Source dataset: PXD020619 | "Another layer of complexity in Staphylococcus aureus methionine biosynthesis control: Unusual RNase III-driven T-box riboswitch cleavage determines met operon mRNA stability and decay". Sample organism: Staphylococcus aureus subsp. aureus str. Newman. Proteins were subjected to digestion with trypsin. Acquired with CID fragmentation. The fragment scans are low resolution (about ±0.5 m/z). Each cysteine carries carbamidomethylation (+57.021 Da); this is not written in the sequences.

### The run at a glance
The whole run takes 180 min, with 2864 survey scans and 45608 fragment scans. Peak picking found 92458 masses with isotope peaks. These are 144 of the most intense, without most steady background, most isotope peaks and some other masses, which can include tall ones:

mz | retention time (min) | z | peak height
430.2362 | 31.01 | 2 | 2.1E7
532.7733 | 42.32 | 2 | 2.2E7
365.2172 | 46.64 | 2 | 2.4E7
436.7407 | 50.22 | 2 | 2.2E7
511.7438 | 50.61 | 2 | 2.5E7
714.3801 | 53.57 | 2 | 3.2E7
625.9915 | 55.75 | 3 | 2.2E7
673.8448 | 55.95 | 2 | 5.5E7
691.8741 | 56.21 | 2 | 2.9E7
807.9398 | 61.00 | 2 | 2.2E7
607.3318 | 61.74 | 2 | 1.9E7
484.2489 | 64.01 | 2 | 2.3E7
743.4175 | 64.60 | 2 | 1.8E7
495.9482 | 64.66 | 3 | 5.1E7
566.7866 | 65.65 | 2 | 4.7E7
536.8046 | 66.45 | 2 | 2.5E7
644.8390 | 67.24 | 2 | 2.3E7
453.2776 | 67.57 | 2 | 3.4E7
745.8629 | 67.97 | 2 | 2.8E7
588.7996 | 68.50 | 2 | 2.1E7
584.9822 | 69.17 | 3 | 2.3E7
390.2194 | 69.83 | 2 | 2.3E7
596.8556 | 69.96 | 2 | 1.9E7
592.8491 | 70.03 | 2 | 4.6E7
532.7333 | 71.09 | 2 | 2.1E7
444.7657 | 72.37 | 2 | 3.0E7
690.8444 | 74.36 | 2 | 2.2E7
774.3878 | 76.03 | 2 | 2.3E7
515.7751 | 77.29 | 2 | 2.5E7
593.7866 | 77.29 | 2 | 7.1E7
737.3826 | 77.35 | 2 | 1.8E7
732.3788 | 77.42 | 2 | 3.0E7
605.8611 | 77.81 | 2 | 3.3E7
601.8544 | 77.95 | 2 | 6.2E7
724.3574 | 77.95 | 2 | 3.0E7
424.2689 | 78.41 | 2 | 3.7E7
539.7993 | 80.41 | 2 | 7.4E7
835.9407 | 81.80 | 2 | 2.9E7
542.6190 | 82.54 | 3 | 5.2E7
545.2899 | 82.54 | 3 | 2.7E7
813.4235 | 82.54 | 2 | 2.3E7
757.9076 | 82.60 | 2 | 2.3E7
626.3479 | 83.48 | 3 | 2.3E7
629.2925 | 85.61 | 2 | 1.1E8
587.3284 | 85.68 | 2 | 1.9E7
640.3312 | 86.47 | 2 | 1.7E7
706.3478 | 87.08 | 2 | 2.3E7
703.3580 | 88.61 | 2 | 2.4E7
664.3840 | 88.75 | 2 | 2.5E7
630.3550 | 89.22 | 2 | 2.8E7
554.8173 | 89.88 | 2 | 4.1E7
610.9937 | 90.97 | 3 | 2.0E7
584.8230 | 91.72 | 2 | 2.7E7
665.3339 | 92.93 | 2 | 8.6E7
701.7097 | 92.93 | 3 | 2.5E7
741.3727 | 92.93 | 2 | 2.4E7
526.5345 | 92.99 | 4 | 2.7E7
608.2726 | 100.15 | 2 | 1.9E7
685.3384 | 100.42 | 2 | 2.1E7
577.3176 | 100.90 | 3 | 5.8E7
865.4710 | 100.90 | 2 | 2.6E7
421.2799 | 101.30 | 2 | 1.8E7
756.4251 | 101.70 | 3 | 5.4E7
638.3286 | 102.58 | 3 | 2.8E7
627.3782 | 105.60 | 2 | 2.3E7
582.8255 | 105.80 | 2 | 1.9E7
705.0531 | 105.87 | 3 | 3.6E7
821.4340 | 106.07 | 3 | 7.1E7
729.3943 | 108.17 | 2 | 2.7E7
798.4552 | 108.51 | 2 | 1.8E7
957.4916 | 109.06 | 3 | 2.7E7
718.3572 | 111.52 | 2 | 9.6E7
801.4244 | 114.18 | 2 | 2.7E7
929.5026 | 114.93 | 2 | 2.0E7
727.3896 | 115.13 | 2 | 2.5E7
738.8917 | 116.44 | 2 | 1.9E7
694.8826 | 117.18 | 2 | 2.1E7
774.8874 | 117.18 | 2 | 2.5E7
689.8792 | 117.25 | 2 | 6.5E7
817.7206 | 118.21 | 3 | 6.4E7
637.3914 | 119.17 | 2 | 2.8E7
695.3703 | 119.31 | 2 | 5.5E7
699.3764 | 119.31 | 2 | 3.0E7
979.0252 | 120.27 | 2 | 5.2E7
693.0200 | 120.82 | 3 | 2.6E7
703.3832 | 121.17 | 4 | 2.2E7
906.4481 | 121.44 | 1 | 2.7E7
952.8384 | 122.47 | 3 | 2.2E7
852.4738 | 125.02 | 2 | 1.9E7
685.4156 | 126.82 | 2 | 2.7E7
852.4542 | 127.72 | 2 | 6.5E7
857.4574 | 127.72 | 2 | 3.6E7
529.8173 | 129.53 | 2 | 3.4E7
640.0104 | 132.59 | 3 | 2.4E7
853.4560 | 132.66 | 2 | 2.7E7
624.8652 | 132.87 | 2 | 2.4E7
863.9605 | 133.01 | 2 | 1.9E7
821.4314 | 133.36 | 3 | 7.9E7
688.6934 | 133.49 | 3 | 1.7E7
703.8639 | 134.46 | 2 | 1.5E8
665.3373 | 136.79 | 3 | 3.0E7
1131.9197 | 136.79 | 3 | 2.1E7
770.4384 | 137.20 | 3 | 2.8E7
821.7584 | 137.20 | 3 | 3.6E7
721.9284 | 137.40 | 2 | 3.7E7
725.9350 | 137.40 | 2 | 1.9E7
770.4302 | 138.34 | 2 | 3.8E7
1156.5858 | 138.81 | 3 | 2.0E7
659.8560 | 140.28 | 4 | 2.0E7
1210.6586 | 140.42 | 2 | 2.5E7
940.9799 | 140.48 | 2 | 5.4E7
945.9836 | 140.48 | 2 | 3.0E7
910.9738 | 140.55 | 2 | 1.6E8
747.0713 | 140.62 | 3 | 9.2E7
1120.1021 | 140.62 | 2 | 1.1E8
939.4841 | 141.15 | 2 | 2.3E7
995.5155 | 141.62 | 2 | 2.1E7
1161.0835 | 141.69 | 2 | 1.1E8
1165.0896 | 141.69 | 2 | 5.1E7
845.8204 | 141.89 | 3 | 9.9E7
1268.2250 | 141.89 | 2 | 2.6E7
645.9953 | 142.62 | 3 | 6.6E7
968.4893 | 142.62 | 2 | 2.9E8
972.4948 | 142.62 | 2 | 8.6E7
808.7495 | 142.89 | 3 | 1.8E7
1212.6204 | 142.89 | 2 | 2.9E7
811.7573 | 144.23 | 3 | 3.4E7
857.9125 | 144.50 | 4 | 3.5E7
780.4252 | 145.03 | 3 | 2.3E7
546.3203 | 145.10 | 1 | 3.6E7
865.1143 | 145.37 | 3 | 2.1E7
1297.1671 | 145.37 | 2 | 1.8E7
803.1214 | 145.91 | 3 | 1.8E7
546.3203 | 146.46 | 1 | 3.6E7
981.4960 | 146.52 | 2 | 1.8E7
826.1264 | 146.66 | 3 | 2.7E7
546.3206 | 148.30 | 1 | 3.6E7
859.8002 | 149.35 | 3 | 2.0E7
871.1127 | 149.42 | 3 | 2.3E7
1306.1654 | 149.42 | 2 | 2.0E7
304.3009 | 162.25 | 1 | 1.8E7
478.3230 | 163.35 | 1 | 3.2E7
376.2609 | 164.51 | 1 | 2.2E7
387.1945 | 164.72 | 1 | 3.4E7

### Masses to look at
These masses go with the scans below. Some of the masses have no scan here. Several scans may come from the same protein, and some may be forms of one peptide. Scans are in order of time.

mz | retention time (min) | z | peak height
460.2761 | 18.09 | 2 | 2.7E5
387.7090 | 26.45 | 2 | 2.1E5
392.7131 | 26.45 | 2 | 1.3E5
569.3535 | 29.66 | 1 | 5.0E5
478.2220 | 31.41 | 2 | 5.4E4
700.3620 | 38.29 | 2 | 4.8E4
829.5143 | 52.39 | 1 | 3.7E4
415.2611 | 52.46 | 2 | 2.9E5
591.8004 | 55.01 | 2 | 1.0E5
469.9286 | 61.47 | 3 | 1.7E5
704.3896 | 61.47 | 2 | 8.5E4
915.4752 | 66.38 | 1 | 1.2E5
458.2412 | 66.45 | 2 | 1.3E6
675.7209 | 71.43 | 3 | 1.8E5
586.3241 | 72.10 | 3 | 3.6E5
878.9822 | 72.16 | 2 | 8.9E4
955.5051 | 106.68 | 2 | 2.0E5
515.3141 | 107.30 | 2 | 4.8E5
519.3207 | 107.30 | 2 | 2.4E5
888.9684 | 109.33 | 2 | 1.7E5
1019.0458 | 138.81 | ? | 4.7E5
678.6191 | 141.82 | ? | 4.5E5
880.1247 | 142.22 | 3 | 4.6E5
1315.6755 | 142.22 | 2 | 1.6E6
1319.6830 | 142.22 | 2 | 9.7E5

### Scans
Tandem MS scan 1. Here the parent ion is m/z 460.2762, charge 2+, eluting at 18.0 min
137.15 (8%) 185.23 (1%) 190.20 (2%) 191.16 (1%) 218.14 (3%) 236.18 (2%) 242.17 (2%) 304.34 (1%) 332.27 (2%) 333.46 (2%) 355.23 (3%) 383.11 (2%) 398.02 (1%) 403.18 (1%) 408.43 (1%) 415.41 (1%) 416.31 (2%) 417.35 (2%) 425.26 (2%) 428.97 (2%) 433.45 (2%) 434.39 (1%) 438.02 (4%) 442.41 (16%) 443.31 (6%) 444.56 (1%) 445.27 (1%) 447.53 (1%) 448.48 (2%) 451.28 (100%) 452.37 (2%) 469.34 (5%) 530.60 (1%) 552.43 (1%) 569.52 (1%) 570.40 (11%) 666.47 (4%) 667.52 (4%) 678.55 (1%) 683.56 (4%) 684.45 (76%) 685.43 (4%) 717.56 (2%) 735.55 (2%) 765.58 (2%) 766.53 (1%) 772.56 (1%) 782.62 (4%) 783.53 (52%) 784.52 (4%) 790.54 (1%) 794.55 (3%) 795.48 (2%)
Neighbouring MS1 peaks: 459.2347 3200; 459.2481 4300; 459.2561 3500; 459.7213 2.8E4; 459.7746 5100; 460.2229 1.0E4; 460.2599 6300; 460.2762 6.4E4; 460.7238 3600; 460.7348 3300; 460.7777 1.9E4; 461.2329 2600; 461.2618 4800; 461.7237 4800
Assigned peaks:
y6: 684.45
y7: 783.53
y5: 570.40
y4: 469.34
y6 M+1: 685.43
y7 M+1: 784.52
y6-H2O: 666.47
b2-H2O: 218.14
y3: 355.23
b2: 236.18
b4-H2O: 433.45
b3-H2O: 332.27
Proposed peptide: K(+8)VNTNLGR(+10) (firm, 99%)

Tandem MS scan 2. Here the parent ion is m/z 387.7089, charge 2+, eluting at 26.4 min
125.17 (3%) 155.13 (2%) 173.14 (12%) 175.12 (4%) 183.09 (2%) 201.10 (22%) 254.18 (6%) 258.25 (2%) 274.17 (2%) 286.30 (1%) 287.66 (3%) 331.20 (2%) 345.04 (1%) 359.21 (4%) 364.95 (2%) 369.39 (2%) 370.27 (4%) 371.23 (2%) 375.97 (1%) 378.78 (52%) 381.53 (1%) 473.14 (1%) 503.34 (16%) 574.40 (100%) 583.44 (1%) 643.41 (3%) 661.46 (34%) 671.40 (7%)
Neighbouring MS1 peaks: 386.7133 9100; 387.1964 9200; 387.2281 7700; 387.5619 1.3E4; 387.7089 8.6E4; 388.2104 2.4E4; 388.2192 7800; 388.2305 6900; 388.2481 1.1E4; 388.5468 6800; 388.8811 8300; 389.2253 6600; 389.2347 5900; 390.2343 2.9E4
Assigned peaks:
y5: 574.40
precursor-H2O++: 378.78
y6: 661.46
b2: 201.10
y4: 503.34
a2: 173.14
b3-H2O: 254.18
a4: 359.21
y1: 175.12
y5++: 287.66
y6-H2O: 643.41
b4-H2O: 369.39
y2: 274.17
y6++: 331.20
Proposed peptide: LSADNVR (firm, 99%)

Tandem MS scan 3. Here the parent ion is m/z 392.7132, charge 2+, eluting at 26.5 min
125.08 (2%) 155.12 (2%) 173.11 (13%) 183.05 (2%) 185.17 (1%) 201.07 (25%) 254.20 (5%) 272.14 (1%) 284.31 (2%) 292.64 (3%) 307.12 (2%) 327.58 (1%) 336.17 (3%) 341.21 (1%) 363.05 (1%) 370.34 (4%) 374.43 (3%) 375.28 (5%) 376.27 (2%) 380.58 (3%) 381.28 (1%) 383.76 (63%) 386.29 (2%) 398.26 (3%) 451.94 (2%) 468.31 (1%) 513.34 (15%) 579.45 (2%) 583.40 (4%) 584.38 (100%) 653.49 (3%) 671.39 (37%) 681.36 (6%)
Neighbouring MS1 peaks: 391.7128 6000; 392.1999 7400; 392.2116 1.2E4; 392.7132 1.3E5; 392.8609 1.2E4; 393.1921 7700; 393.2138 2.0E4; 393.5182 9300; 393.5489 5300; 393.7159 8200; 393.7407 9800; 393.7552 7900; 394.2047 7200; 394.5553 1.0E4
Against scan 2, the neutral mass is about 10.01 Da heavier. Shared peaks include that scan's b2. Shifted by that mass, divided by the ion's charge: scan 2's y1 to 185.17, y4 to 513.34, y5 to 584.38, y5++ to 292.64, y6 to 671.39.
Assigned peaks:
y5: 584.38
precursor-H2O++: 383.76
y6: 671.39
b2: 201.07
y4: 513.34
a2: 173.11
b3-H2O: 254.20
b6-NH3: 583.40
y6++: 336.17
y3: 398.26
y6-H2O: 653.49
y5++: 292.64
y1: 185.17
Proposed peptide: LSADNVR(+10) (firm, 99%)

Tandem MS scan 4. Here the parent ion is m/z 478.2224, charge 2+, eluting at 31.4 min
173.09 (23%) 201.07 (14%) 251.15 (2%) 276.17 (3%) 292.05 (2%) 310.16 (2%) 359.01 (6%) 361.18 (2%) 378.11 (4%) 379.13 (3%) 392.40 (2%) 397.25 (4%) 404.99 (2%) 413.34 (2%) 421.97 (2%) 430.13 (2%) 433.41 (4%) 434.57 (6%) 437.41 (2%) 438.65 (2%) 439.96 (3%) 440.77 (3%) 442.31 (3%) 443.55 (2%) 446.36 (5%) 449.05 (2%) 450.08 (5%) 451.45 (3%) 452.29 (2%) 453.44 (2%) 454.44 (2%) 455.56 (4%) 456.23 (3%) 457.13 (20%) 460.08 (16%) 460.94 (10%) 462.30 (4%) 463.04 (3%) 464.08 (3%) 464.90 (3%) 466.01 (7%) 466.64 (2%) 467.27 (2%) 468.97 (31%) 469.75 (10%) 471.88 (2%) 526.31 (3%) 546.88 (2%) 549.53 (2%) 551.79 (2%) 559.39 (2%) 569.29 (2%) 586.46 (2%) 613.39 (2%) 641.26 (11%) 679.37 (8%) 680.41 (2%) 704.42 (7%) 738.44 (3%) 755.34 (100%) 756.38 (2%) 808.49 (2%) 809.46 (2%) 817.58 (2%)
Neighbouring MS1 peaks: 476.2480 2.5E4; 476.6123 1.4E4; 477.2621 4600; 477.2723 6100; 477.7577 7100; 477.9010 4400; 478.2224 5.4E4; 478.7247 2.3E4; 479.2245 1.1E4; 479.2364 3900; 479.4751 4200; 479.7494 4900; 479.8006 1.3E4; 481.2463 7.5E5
Assigned peaks:
y6: 755.34
precursor-H2O++: 468.97
a2: 173.09
b2: 201.07
y5: 641.26
y3: 397.25
y4: 526.31
y6 M+1: 756.38
b4: 430.13
Proposed peptide: SLNDESYK (firm, 99%)

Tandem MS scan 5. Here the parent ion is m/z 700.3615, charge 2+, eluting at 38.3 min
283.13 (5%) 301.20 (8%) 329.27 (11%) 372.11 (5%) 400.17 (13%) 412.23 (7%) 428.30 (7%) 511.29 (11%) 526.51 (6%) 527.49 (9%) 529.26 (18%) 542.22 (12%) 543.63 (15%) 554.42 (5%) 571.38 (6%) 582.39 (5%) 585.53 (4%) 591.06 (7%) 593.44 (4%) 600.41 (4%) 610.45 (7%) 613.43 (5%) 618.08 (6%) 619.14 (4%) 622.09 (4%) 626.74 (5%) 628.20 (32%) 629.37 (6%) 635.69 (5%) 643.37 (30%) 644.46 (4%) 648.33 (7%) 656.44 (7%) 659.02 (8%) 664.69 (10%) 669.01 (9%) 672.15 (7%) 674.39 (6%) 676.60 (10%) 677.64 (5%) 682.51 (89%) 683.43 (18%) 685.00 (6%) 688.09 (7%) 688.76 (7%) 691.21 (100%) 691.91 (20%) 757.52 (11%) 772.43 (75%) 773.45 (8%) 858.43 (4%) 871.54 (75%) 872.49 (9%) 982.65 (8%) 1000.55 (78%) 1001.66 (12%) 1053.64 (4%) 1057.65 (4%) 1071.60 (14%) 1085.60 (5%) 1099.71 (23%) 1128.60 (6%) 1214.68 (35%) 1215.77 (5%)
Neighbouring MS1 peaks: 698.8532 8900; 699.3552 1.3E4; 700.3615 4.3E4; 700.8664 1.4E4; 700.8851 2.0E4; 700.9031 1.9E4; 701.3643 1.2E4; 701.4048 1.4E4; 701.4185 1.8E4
Assigned peaks:
precursor-H2O++: 691.21
y9: 1000.55
y7: 772.43
y8: 871.54
y11: 1214.68
b6: 628.20
y6: 643.37
y10: 1099.71
b5: 529.26
b10: 1071.60
b4: 400.17
y5: 542.22
y9 M+1: 1001.66
y3: 329.27
b5-H2O: 511.29
b7: 757.52
y8 M+1: 872.49
b3: 301.20
y7 M+1: 773.45
b6-H2O: 610.45
y4: 428.30
b6 M+1: 629.37
b11: 1128.60
y11 M+1: 1215.77
b3-H2O: 283.13
b8: 858.43
a6: 600.41
b10-H2O: 1053.64
y6 M+1: 644.46
Proposed peptide: GKDVEVETNVGPR (firm, 99%)

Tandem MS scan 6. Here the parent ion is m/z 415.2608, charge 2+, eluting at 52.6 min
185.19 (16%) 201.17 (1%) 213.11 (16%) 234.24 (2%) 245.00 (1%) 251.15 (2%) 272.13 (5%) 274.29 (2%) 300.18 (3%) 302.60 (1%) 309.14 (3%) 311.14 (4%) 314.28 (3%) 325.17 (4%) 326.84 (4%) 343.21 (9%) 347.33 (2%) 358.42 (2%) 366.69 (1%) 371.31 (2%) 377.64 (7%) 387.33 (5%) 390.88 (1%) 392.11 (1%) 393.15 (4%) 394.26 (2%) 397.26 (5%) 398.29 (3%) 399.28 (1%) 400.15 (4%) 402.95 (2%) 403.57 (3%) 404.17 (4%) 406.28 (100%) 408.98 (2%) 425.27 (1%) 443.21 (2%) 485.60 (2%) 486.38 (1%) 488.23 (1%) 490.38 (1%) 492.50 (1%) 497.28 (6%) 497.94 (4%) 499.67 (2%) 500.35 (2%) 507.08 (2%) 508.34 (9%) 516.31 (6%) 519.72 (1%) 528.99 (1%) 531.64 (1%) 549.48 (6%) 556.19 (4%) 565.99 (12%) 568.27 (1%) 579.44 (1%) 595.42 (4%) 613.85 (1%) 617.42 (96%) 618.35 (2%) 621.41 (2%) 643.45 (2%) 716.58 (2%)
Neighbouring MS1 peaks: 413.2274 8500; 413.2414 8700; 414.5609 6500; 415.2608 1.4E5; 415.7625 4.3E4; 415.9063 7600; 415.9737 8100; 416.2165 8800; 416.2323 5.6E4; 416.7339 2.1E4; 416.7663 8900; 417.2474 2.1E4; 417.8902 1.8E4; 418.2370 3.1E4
Assigned peaks:
precursor-H2O++: 406.28
y5: 617.42
a2: 185.19
b2: 213.11
y4: 516.31
y3: 387.33
b5: 556.19
b3: 314.28
y2: 274.29
y5 M+1: 618.35
Proposed peptide: LVTEIVR (firm, 99%)

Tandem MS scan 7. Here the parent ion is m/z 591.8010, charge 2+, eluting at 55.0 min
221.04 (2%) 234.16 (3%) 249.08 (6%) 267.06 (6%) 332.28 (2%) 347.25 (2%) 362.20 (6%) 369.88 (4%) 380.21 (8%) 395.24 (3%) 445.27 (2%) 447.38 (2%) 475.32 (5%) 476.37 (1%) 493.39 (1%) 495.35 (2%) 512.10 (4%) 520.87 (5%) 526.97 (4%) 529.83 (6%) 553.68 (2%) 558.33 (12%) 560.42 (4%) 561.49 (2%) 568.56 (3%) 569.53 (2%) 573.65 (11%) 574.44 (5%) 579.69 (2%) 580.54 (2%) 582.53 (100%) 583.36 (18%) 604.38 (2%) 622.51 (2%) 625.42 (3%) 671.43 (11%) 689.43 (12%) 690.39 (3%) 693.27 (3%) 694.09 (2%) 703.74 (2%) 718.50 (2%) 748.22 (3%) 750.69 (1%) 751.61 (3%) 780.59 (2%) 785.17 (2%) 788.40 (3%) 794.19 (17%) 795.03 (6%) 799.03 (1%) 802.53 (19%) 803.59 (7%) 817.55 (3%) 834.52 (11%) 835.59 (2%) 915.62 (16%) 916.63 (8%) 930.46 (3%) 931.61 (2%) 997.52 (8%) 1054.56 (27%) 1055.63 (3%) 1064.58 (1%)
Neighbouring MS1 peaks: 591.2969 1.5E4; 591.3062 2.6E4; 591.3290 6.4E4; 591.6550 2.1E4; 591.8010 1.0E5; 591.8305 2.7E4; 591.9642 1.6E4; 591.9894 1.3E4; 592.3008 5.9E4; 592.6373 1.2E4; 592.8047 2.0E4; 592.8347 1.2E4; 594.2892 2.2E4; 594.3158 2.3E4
Assigned peaks:
precursor-H2O++: 582.53
y8: 1054.56
y4: 558.33
y5: 671.43
y6: 834.52
y7: 997.52
y3: 395.24
b5: 625.42
y8 M+1: 1055.63
b6: 788.40
b4-NH3: 495.35
y6 M+1: 835.59
Proposed peptide: KGYYLYGYR (firm, 99%)

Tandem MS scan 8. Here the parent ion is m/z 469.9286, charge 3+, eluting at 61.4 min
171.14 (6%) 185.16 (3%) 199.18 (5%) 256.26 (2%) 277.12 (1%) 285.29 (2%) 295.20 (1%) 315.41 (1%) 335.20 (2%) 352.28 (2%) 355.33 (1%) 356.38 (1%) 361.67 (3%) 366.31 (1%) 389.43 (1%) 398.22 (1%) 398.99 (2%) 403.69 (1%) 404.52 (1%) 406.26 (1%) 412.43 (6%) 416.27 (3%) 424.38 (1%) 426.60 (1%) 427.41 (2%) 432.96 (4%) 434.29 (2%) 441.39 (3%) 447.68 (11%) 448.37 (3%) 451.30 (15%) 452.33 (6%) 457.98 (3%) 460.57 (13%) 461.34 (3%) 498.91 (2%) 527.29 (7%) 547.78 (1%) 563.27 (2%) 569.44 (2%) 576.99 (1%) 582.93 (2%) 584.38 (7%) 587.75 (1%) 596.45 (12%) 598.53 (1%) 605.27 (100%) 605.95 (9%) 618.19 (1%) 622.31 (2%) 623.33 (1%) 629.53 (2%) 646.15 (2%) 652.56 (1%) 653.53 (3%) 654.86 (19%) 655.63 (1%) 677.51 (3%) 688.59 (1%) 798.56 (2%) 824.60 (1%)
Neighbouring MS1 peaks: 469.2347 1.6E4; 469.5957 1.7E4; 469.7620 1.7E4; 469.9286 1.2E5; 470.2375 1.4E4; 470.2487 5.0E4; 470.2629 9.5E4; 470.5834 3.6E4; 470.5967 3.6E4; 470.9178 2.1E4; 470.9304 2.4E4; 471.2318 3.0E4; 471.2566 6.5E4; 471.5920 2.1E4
Assigned peaks:
y11++: 605.27
y12++: 654.86
y11-H2O++: 596.45
y6: 584.38
y4: 412.43
a2: 171.14
b2: 199.18
y1: 185.16
b6: 677.51
b8++: 441.39
b9++: 498.91
Proposed peptide: VVDK(+8)INFGDGVAR(+10) (firm, 99%)

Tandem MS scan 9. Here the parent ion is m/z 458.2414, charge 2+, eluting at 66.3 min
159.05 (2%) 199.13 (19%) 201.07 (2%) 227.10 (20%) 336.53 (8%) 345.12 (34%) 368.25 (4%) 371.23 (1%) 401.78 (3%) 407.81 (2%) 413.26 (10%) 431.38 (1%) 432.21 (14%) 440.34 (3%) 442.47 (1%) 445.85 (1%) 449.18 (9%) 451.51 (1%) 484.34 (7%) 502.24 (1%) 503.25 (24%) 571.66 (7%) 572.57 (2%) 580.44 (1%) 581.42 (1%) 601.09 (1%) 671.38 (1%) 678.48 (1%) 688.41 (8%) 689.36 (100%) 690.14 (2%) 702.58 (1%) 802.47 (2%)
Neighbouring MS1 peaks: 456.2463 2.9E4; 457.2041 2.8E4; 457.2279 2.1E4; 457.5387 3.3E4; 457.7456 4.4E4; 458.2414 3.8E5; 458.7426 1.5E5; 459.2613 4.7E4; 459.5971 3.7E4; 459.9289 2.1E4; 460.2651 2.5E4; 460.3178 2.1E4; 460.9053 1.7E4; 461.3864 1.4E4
Assigned peaks:
y5: 689.36
y2: 345.12
y4: 503.25
b2: 227.10
a2: 199.13
y3: 432.21
b3: 413.26
precursor-H2O++: 449.18
b4: 484.34
y6++: 401.78
imm W: 159.05
Proposed peptide: LLWASCR(+10) (firm, 99%)

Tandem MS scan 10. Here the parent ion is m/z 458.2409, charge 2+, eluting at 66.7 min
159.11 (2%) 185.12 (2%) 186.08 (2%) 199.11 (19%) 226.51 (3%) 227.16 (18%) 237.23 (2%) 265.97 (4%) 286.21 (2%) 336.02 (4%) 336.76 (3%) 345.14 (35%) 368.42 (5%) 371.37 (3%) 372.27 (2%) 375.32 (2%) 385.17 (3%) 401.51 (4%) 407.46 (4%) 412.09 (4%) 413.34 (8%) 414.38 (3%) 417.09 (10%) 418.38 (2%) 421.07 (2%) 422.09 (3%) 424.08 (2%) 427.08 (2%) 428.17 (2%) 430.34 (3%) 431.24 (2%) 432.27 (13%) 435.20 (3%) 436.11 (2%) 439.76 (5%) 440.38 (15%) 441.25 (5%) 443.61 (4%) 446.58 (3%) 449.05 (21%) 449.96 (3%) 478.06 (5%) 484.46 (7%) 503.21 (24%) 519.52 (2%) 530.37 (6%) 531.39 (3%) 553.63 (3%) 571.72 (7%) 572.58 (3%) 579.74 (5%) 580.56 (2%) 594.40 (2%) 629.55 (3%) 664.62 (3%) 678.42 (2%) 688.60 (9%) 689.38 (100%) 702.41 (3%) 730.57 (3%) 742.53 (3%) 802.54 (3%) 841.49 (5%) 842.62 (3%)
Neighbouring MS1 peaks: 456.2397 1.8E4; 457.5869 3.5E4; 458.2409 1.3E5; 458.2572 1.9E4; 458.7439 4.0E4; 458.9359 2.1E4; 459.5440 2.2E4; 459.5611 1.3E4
The same precursor as scan 9 and at about the same time. Shared peaks include scan 9's b2, b3, b4, y2, y3, y4 and y5.
Assigned peaks:
y5: 689.38
y2: 345.14
y4: 503.21
precursor-H2O++: 449.05
a2: 199.11
b2: 227.16
y3: 432.27
b3: 413.34
b4: 484.46
y6: 802.54
imm W: 159.11
y1: 185.12
Proposed peptide: LLWASCR(+10) (firm, 99%)

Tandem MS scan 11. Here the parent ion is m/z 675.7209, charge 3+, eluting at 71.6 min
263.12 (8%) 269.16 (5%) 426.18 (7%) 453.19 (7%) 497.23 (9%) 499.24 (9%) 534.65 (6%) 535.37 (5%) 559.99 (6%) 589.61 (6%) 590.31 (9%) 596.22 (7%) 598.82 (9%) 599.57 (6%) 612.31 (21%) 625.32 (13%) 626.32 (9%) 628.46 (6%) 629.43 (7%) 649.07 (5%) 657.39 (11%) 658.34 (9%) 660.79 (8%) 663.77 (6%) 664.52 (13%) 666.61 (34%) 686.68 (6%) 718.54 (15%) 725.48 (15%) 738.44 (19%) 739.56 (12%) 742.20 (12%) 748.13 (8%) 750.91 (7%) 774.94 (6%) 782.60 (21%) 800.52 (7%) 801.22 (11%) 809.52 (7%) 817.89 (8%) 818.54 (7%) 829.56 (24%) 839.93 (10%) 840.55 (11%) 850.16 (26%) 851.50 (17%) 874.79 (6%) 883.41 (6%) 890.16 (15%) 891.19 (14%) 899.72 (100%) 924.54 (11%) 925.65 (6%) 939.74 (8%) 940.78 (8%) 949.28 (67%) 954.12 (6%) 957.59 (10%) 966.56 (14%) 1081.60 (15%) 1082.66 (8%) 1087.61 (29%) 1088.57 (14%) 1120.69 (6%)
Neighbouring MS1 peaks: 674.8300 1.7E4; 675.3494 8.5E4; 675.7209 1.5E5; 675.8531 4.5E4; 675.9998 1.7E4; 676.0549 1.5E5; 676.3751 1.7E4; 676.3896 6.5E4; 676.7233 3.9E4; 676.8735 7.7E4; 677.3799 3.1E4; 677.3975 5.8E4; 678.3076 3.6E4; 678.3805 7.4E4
Assigned peaks:
y16++: 899.72
y17++: 949.28
y15++: 850.16
y8: 829.56
y9: 957.59
b10++: 598.82
b13+++: 499.24
b13++: 748.13
y14++: 800.52
y13++: 750.91
b4: 426.18
y10: 1120.69
b16++: 883.41
y12++: 686.68
Proposed peptide: KVVVVEHNYQGQLASIIK (firm, 99%)

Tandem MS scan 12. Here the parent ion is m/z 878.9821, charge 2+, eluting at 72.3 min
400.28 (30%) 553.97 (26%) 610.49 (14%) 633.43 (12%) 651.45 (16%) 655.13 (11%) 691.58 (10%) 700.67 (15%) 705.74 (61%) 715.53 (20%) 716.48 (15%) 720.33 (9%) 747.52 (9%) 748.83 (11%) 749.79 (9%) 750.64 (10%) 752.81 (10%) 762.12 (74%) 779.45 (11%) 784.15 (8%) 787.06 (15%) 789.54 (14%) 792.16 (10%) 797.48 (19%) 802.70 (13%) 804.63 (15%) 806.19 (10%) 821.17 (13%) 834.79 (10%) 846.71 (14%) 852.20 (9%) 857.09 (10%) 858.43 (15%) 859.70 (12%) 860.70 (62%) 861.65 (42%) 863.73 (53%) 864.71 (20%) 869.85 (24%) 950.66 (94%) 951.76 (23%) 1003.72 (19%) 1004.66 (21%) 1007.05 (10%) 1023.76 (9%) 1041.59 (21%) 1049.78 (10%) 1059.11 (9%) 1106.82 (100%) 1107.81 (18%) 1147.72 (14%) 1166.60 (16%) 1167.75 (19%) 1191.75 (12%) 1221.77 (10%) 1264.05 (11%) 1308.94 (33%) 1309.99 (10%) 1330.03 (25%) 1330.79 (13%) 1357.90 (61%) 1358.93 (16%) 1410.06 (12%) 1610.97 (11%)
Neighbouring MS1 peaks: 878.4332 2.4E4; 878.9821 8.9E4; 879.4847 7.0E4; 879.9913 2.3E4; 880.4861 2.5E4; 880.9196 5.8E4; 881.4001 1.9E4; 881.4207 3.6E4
Assigned peaks:
y11: 1106.82
y9: 950.66
y15++: 762.12
y14++: 705.74
b13: 1357.90
y8: 863.73
y13: 1308.94
y4: 400.28
y11++: 553.97
y9 M+1: 951.76
y8 M+1: 864.71
y11 M+1: 1107.81
b6: 651.45
b13 M+1: 1358.93
b8-H2O: 789.54
y8-NH3: 846.71
b11: 1147.72
y6: 610.49
y14: 1410.06
b6-H2O: 633.43
y13++: 655.13
b16: 1610.97
y10: 1049.78
y13 M+1: 1309.99
y12: 1221.77
Proposed peptide: YALTSDGVSPRPIPGVK (firm, 99%)

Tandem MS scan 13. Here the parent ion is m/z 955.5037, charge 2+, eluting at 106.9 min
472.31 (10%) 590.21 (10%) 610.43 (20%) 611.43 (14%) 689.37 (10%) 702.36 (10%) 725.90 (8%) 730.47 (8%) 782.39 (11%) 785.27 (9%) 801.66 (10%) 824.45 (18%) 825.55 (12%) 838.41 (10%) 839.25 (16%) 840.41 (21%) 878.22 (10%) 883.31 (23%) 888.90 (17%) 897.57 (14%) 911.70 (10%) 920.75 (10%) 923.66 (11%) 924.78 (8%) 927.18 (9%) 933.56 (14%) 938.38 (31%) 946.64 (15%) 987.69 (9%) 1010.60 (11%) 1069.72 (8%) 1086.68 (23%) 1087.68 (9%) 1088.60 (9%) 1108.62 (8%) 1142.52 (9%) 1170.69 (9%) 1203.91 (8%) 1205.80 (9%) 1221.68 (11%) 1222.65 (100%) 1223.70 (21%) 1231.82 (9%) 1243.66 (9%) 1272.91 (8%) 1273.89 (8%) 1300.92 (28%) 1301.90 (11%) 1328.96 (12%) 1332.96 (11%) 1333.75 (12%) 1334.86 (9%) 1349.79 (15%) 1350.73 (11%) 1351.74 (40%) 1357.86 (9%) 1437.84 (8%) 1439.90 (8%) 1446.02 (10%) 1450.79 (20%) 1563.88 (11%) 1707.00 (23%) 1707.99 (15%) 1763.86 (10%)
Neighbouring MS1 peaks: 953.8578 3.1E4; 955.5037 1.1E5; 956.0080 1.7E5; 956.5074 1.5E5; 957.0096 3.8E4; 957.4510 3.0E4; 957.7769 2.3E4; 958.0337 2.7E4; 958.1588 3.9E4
Assigned peaks:
b12: 1300.92
b10: 1086.68
b16: 1707.00
y6: 610.43
y8: 824.45
b16 M+1: 1707.99
precursor-H2O++: 946.64
y8 M+1: 825.55
b12 M+1: 1301.90
y9: 923.66
b17: 1763.86
b10 M+1: 1087.68
b13: 1357.86
b9: 987.69
b11-NH3: 1170.69
y9 M+1: 924.78
b10-NH3: 1069.72
b6: 730.47
y14-NH3: 1439.90
Proposed peptide: RLSPFETGVVTIGSFDGK (good, 90%)

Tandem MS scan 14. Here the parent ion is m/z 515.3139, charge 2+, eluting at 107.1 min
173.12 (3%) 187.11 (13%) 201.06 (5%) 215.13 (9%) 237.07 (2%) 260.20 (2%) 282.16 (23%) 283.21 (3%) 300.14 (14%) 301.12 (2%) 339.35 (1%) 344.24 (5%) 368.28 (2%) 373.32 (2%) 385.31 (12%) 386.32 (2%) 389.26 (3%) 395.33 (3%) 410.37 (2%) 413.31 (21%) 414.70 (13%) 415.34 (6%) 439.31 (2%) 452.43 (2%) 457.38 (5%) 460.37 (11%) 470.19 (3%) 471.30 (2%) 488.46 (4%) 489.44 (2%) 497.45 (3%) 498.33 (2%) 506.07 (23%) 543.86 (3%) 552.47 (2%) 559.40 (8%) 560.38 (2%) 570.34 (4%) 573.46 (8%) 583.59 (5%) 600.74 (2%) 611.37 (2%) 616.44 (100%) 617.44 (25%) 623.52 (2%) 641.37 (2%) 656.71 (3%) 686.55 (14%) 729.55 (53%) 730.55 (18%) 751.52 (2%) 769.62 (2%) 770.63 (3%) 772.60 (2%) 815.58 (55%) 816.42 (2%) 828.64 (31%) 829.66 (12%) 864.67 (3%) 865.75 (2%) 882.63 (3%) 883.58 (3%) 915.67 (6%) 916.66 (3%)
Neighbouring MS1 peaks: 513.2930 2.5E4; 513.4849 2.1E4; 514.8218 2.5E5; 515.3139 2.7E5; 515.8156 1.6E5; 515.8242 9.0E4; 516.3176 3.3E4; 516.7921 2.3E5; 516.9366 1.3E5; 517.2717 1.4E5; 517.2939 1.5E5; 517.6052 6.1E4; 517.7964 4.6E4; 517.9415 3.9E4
Assigned peaks:
y7: 815.58
y6: 686.55
a2: 187.11
y4: 460.37
b2: 215.13
y5: 573.46
b4: 457.38
b3: 344.24
b5: 570.34
b8: 883.58
y3: 389.26
b7: 770.63
b6: 641.37
b5-H2O: 552.47
y7 M+1: 816.42
b4-H2O: 439.31
Proposed peptide: TLELLAELK (firm, 99%)

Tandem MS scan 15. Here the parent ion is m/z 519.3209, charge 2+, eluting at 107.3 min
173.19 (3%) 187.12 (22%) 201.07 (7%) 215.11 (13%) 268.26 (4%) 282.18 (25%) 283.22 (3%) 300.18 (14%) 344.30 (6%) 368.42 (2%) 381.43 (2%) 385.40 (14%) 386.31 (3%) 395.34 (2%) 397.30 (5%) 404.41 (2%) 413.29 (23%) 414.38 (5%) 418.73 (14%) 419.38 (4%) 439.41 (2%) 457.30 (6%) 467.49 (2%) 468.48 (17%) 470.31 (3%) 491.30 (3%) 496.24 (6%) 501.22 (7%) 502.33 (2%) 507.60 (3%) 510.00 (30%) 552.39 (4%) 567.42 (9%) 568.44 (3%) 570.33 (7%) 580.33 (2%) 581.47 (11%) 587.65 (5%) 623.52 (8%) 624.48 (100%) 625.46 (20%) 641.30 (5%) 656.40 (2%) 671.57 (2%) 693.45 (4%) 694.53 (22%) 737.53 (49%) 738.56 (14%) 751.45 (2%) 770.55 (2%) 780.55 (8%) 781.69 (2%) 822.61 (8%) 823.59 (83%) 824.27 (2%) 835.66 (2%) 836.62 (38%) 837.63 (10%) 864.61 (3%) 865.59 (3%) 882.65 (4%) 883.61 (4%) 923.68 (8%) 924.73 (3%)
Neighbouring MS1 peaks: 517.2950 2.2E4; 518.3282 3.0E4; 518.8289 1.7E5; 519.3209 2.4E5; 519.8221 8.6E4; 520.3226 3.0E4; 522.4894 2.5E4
Against scan 14, this peptide measures about 8.01 Da heavier. Recurring here: that scan's b2, b3, b4, b5, b7 and b8. Moved by the same mass: that scan's y3 to 397.30, y4 to 468.48, y5 to 581.47, y6 to 694.53, y7 to 823.59.
Assigned peaks:
y7: 823.59
precursor-H2O++: 510.00
y6: 694.53
a2: 187.12
y4: 468.48
b2: 215.11
y5: 581.47
b6-H2O: 623.52
b5: 570.33
b4: 457.30
b3: 344.30
y3: 397.30
b5-H2O: 552.39
y2: 268.26
b8: 883.61
b8-H2O: 865.59
b4-H2O: 439.41
b7: 770.55
Proposed peptide: TLELLAELK(+8) (firm, 99%)

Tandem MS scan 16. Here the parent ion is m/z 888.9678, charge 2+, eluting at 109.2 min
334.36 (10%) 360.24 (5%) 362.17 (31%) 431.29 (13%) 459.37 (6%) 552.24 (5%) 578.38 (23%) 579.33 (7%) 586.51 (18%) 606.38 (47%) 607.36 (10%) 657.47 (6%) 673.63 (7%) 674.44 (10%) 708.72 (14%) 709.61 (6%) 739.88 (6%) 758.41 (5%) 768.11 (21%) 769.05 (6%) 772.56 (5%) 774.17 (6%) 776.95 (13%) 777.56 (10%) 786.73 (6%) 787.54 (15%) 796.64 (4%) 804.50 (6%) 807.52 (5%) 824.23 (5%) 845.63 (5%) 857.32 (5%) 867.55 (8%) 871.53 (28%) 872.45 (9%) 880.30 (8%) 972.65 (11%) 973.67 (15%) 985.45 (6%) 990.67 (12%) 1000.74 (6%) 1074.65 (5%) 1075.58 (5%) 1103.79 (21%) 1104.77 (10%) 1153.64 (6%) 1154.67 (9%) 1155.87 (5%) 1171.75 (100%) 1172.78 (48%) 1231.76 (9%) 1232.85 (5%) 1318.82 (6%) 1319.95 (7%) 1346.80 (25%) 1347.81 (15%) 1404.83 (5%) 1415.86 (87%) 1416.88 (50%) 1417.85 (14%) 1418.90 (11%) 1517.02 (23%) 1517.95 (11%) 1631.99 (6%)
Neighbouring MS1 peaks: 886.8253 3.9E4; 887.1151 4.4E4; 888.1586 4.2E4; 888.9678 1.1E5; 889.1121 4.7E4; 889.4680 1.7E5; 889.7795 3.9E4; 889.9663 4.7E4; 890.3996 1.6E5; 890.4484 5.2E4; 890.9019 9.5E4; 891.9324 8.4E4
Assigned peaks:
y11: 1171.75
y13: 1415.86
y13 M+1: 1416.88
y11 M+1: 1172.78
b5: 606.38
b3: 362.17
b12: 1346.80
a5: 578.38
b14: 1517.02
y14-H2O++: 768.11
b10: 1103.79
y11++: 586.51
y9: 973.67
b12 M+1: 1347.81
y7: 787.54
y13++: 708.72
b13: 1417.85
y4: 431.29
y14++: 776.95
b9: 990.67
b14 M+1: 1517.95
b13 M+1: 1418.90
b9-H2O: 972.65
y6: 674.44
a3: 334.36
b5 M+1: 607.36
b10 M+1: 1104.77
y11-NH3: 1154.67
b11: 1231.76
precursor-H2O++: 880.30
y11-H2O: 1153.64
y6-NH3: 657.47
b7: 804.50
b4: 459.37
y11-NH3 M+1: 1155.87
y10: 1074.65
b11 M+1: 1232.85
y3: 360.24
Proposed peptide: (pyro)-QLHPFPTSVIQDAVNK (firm, 99%)

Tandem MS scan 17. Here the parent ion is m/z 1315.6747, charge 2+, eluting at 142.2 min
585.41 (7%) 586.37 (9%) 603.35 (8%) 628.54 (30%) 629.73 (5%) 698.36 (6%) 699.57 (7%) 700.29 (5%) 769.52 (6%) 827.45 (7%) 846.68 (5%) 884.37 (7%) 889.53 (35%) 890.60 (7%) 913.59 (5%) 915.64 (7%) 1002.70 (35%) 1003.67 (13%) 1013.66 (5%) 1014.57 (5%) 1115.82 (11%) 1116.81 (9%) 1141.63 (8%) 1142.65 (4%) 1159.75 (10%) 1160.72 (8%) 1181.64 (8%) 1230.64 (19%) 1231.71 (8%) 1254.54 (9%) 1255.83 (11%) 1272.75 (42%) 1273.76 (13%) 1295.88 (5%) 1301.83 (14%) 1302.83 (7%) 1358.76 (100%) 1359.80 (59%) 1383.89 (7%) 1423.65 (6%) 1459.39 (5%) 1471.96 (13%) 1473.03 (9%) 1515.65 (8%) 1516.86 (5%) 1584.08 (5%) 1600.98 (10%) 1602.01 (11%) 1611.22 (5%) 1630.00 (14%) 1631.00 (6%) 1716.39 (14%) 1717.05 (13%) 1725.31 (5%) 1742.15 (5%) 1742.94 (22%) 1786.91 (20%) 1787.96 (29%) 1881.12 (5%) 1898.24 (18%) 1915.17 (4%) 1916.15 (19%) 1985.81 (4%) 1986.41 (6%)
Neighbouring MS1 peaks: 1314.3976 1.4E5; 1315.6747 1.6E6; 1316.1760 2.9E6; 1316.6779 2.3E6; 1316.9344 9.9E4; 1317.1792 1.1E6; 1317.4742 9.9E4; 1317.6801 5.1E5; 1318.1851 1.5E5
Assigned peaks:
y13: 1358.76
y13 M+1: 1359.80
b11: 1272.75
y8: 889.53
y9: 1002.70
y6: 628.54
y17: 1786.91
y11: 1230.64
y12: 1301.83
y9 M+1: 1003.67
b11 M+1: 1273.76
y14: 1471.96
y10: 1115.82
y15 M+1: 1602.01
b11-NH3: 1255.83
y15: 1600.98
b10: 1159.75
y10 M+1: 1116.81
y14 M+1: 1473.03
b5-NH3: 586.37
b10-H2O: 1141.63
y11 M+1: 1231.71
b10 M+1: 1160.72
b5: 603.35
b6-NH3: 699.57
y8 M+1: 890.60
b5-H2O: 585.41
y12 M+1: 1302.83
b13-NH3: 1383.89
b7-NH3: 827.45
b8: 915.64
y15-NH3: 1584.08
y19++: 1014.57
y6 M+1: 629.73
b16: 1742.15
b9-NH3: 1013.66
y18: 1915.17
Proposed peptide: ELFNVIQADEIGADIITCPADVVK (firm, 99%)

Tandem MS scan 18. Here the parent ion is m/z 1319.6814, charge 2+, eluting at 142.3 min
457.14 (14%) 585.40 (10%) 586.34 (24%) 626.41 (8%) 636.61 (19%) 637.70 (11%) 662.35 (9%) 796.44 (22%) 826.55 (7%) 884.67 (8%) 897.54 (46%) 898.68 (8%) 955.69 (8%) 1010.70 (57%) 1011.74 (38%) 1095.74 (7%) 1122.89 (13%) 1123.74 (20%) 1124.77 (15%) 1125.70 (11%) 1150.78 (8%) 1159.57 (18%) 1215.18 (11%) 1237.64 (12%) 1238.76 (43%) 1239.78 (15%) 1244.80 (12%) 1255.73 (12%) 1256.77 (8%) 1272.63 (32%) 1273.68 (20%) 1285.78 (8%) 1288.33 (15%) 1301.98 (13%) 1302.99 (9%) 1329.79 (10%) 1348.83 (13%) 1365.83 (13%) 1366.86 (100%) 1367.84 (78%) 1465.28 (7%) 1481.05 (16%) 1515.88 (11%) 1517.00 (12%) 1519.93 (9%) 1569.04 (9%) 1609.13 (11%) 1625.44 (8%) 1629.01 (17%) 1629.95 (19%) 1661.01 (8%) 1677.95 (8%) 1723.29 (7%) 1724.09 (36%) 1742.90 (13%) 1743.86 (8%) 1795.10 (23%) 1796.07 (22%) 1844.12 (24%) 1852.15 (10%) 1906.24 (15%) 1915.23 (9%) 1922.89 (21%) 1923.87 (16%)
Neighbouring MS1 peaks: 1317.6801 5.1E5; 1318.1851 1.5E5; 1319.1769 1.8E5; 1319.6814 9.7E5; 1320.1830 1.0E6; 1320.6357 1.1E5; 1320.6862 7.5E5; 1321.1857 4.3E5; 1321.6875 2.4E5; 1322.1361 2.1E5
Against scan 17, this peptide measures about 8.01 Da heavier. Recurring here: scan 17's b10 and b11. Moved by the same mass: that scan's y6 to 636.61, y8 to 897.54, y9 to 1010.70, y10 to 1123.74, y11 to 1238.76.
Assigned peaks:
y13: 1366.86
y13 M+1: 1367.84
y9: 1010.70
y8: 897.54
y11: 1238.76
y9 M+1: 1011.74
y16: 1724.09
b11: 1272.63
b5-NH3: 586.34
y17: 1795.10
y7: 796.44
y17 M+1: 1796.07
y18: 1922.89
y10: 1123.74
b11 M+1: 1273.68
b15 M+1: 1629.95
y6: 636.61
b10: 1159.57
b15: 1629.01
y18 M+1: 1923.87
y10 M+1: 1124.77
y11 M+1: 1239.78
y13-H2O: 1348.83
b14 M+1: 1517.00
b11-NH3: 1255.73
a11: 1244.80
y15: 1609.13
b14: 1515.88
b5-H2O: 585.40
b12: 1329.79
b11-NH3 M+1: 1256.77
b7-H2O: 826.55
Proposed peptide: ELFNVIQADEIGADIITCPADVVK(+8) (firm, 99%)

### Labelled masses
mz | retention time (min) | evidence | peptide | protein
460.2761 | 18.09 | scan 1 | K(+8)VNTNLGR(+10) | Transaldolase (A0A0H3K955)
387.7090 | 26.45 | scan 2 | LSADNVR | Transaldolase (A0A0H3K955)
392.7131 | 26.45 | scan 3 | LSADNVR(+10) | Transaldolase (A0A0H3K955)
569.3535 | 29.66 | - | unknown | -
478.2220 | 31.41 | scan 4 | SLNDESYK | Glutamyl-aminopeptidase (A0A0H3KEZ7)
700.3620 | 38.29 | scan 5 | GKDVEVETNVGPR | Peptidase M20 dimerisation domain-containing protein (A0A0H3K5J0)
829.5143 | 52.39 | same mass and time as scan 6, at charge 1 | LVTEIVR | Glutamyl-aminopeptidase (A0A0H3KEZ7)
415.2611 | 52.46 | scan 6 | LVTEIVR | Glutamyl-aminopeptidase (A0A0H3KEZ7)
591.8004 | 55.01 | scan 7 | KGYYLYGYR | porA
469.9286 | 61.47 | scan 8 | VVDK(+8)INFGDGVAR(+10) | Iron uptake regulatory protein (A0A0H3KGM3)
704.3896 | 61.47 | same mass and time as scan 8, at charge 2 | VVDK(+8)INFGDGVAR(+10) | Iron uptake regulatory protein (A0A0H3KGM3)
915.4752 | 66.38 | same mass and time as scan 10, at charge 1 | LLWASCR(+10) | Transaldolase (A0A0H3K955)
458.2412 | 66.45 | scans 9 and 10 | LLWASCR(+10) | Transaldolase (A0A0H3K955)
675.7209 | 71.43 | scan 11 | KVVVVEHNYQGQLASIIK | porA
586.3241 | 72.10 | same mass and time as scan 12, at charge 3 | YALTSDGVSPRPIPGVK | porA
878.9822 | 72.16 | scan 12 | YALTSDGVSPRPIPGVK | porA
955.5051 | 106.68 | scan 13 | RLSPFETGVVTIGSFDGK | Peptidase M20 dimerisation domain-containing protein (A0A0H3K5J0)
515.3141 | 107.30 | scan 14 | TLELLAELK | Iron uptake regulatory protein (A0A0H3KGM3)
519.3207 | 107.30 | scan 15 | TLELLAELK(+8) | Iron uptake regulatory protein (A0A0H3KGM3)
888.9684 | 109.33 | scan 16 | (pyro)-QLHPFPTSVIQDAVNK | porA
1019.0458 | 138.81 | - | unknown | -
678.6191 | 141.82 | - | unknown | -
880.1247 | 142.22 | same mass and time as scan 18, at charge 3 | ELFNVIQADEIGADIITCPADVVK(+8) | Transaldolase (A0A0H3K955)
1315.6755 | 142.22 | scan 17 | ELFNVIQADEIGADIITCPADVVK | Transaldolase (A0A0H3K955)
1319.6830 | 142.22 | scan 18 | ELFNVIQADEIGADIITCPADVVK(+8) | Transaldolase (A0A0H3K955)

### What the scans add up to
- Scans 1, 2, 3, 9, 10, 17 and 18: 4 peptides of Transaldolase (NWMN_1672, A0A0H3K955). These scans cover residues 108-114 and 174-212 of its 237 residues.
- Scans 4 and 6: 2 peptides of Glutamyl-aminopeptidase (NWMN_2354, A0A0H3KEZ7). These scans cover residues 340-354 of its 358 residues.
- Scans 5 and 13: 2 peptides of Peptidase M20 dimerisation domain-containing protein (NWMN_0047, A0A0H3K5J0). These scans cover residues 49-61 and 229-246 of its 395 residues.
- Scans 7, 11, 12 and 16: 4 peptides of Pyruvate flavodoxin ferredoxin oxidoreductase, alpha subunit (porA, A0A0H3K8F3). These scans cover residues 31-39, 407-423, 511-526 and 529-546 of its 586 residues.
- Scans 8, 14 and 15: 2 peptides of Iron uptake regulatory protein (NWMN_1406, A0A0H3KGM3). These scans cover residues 62-83 of its 149 residues.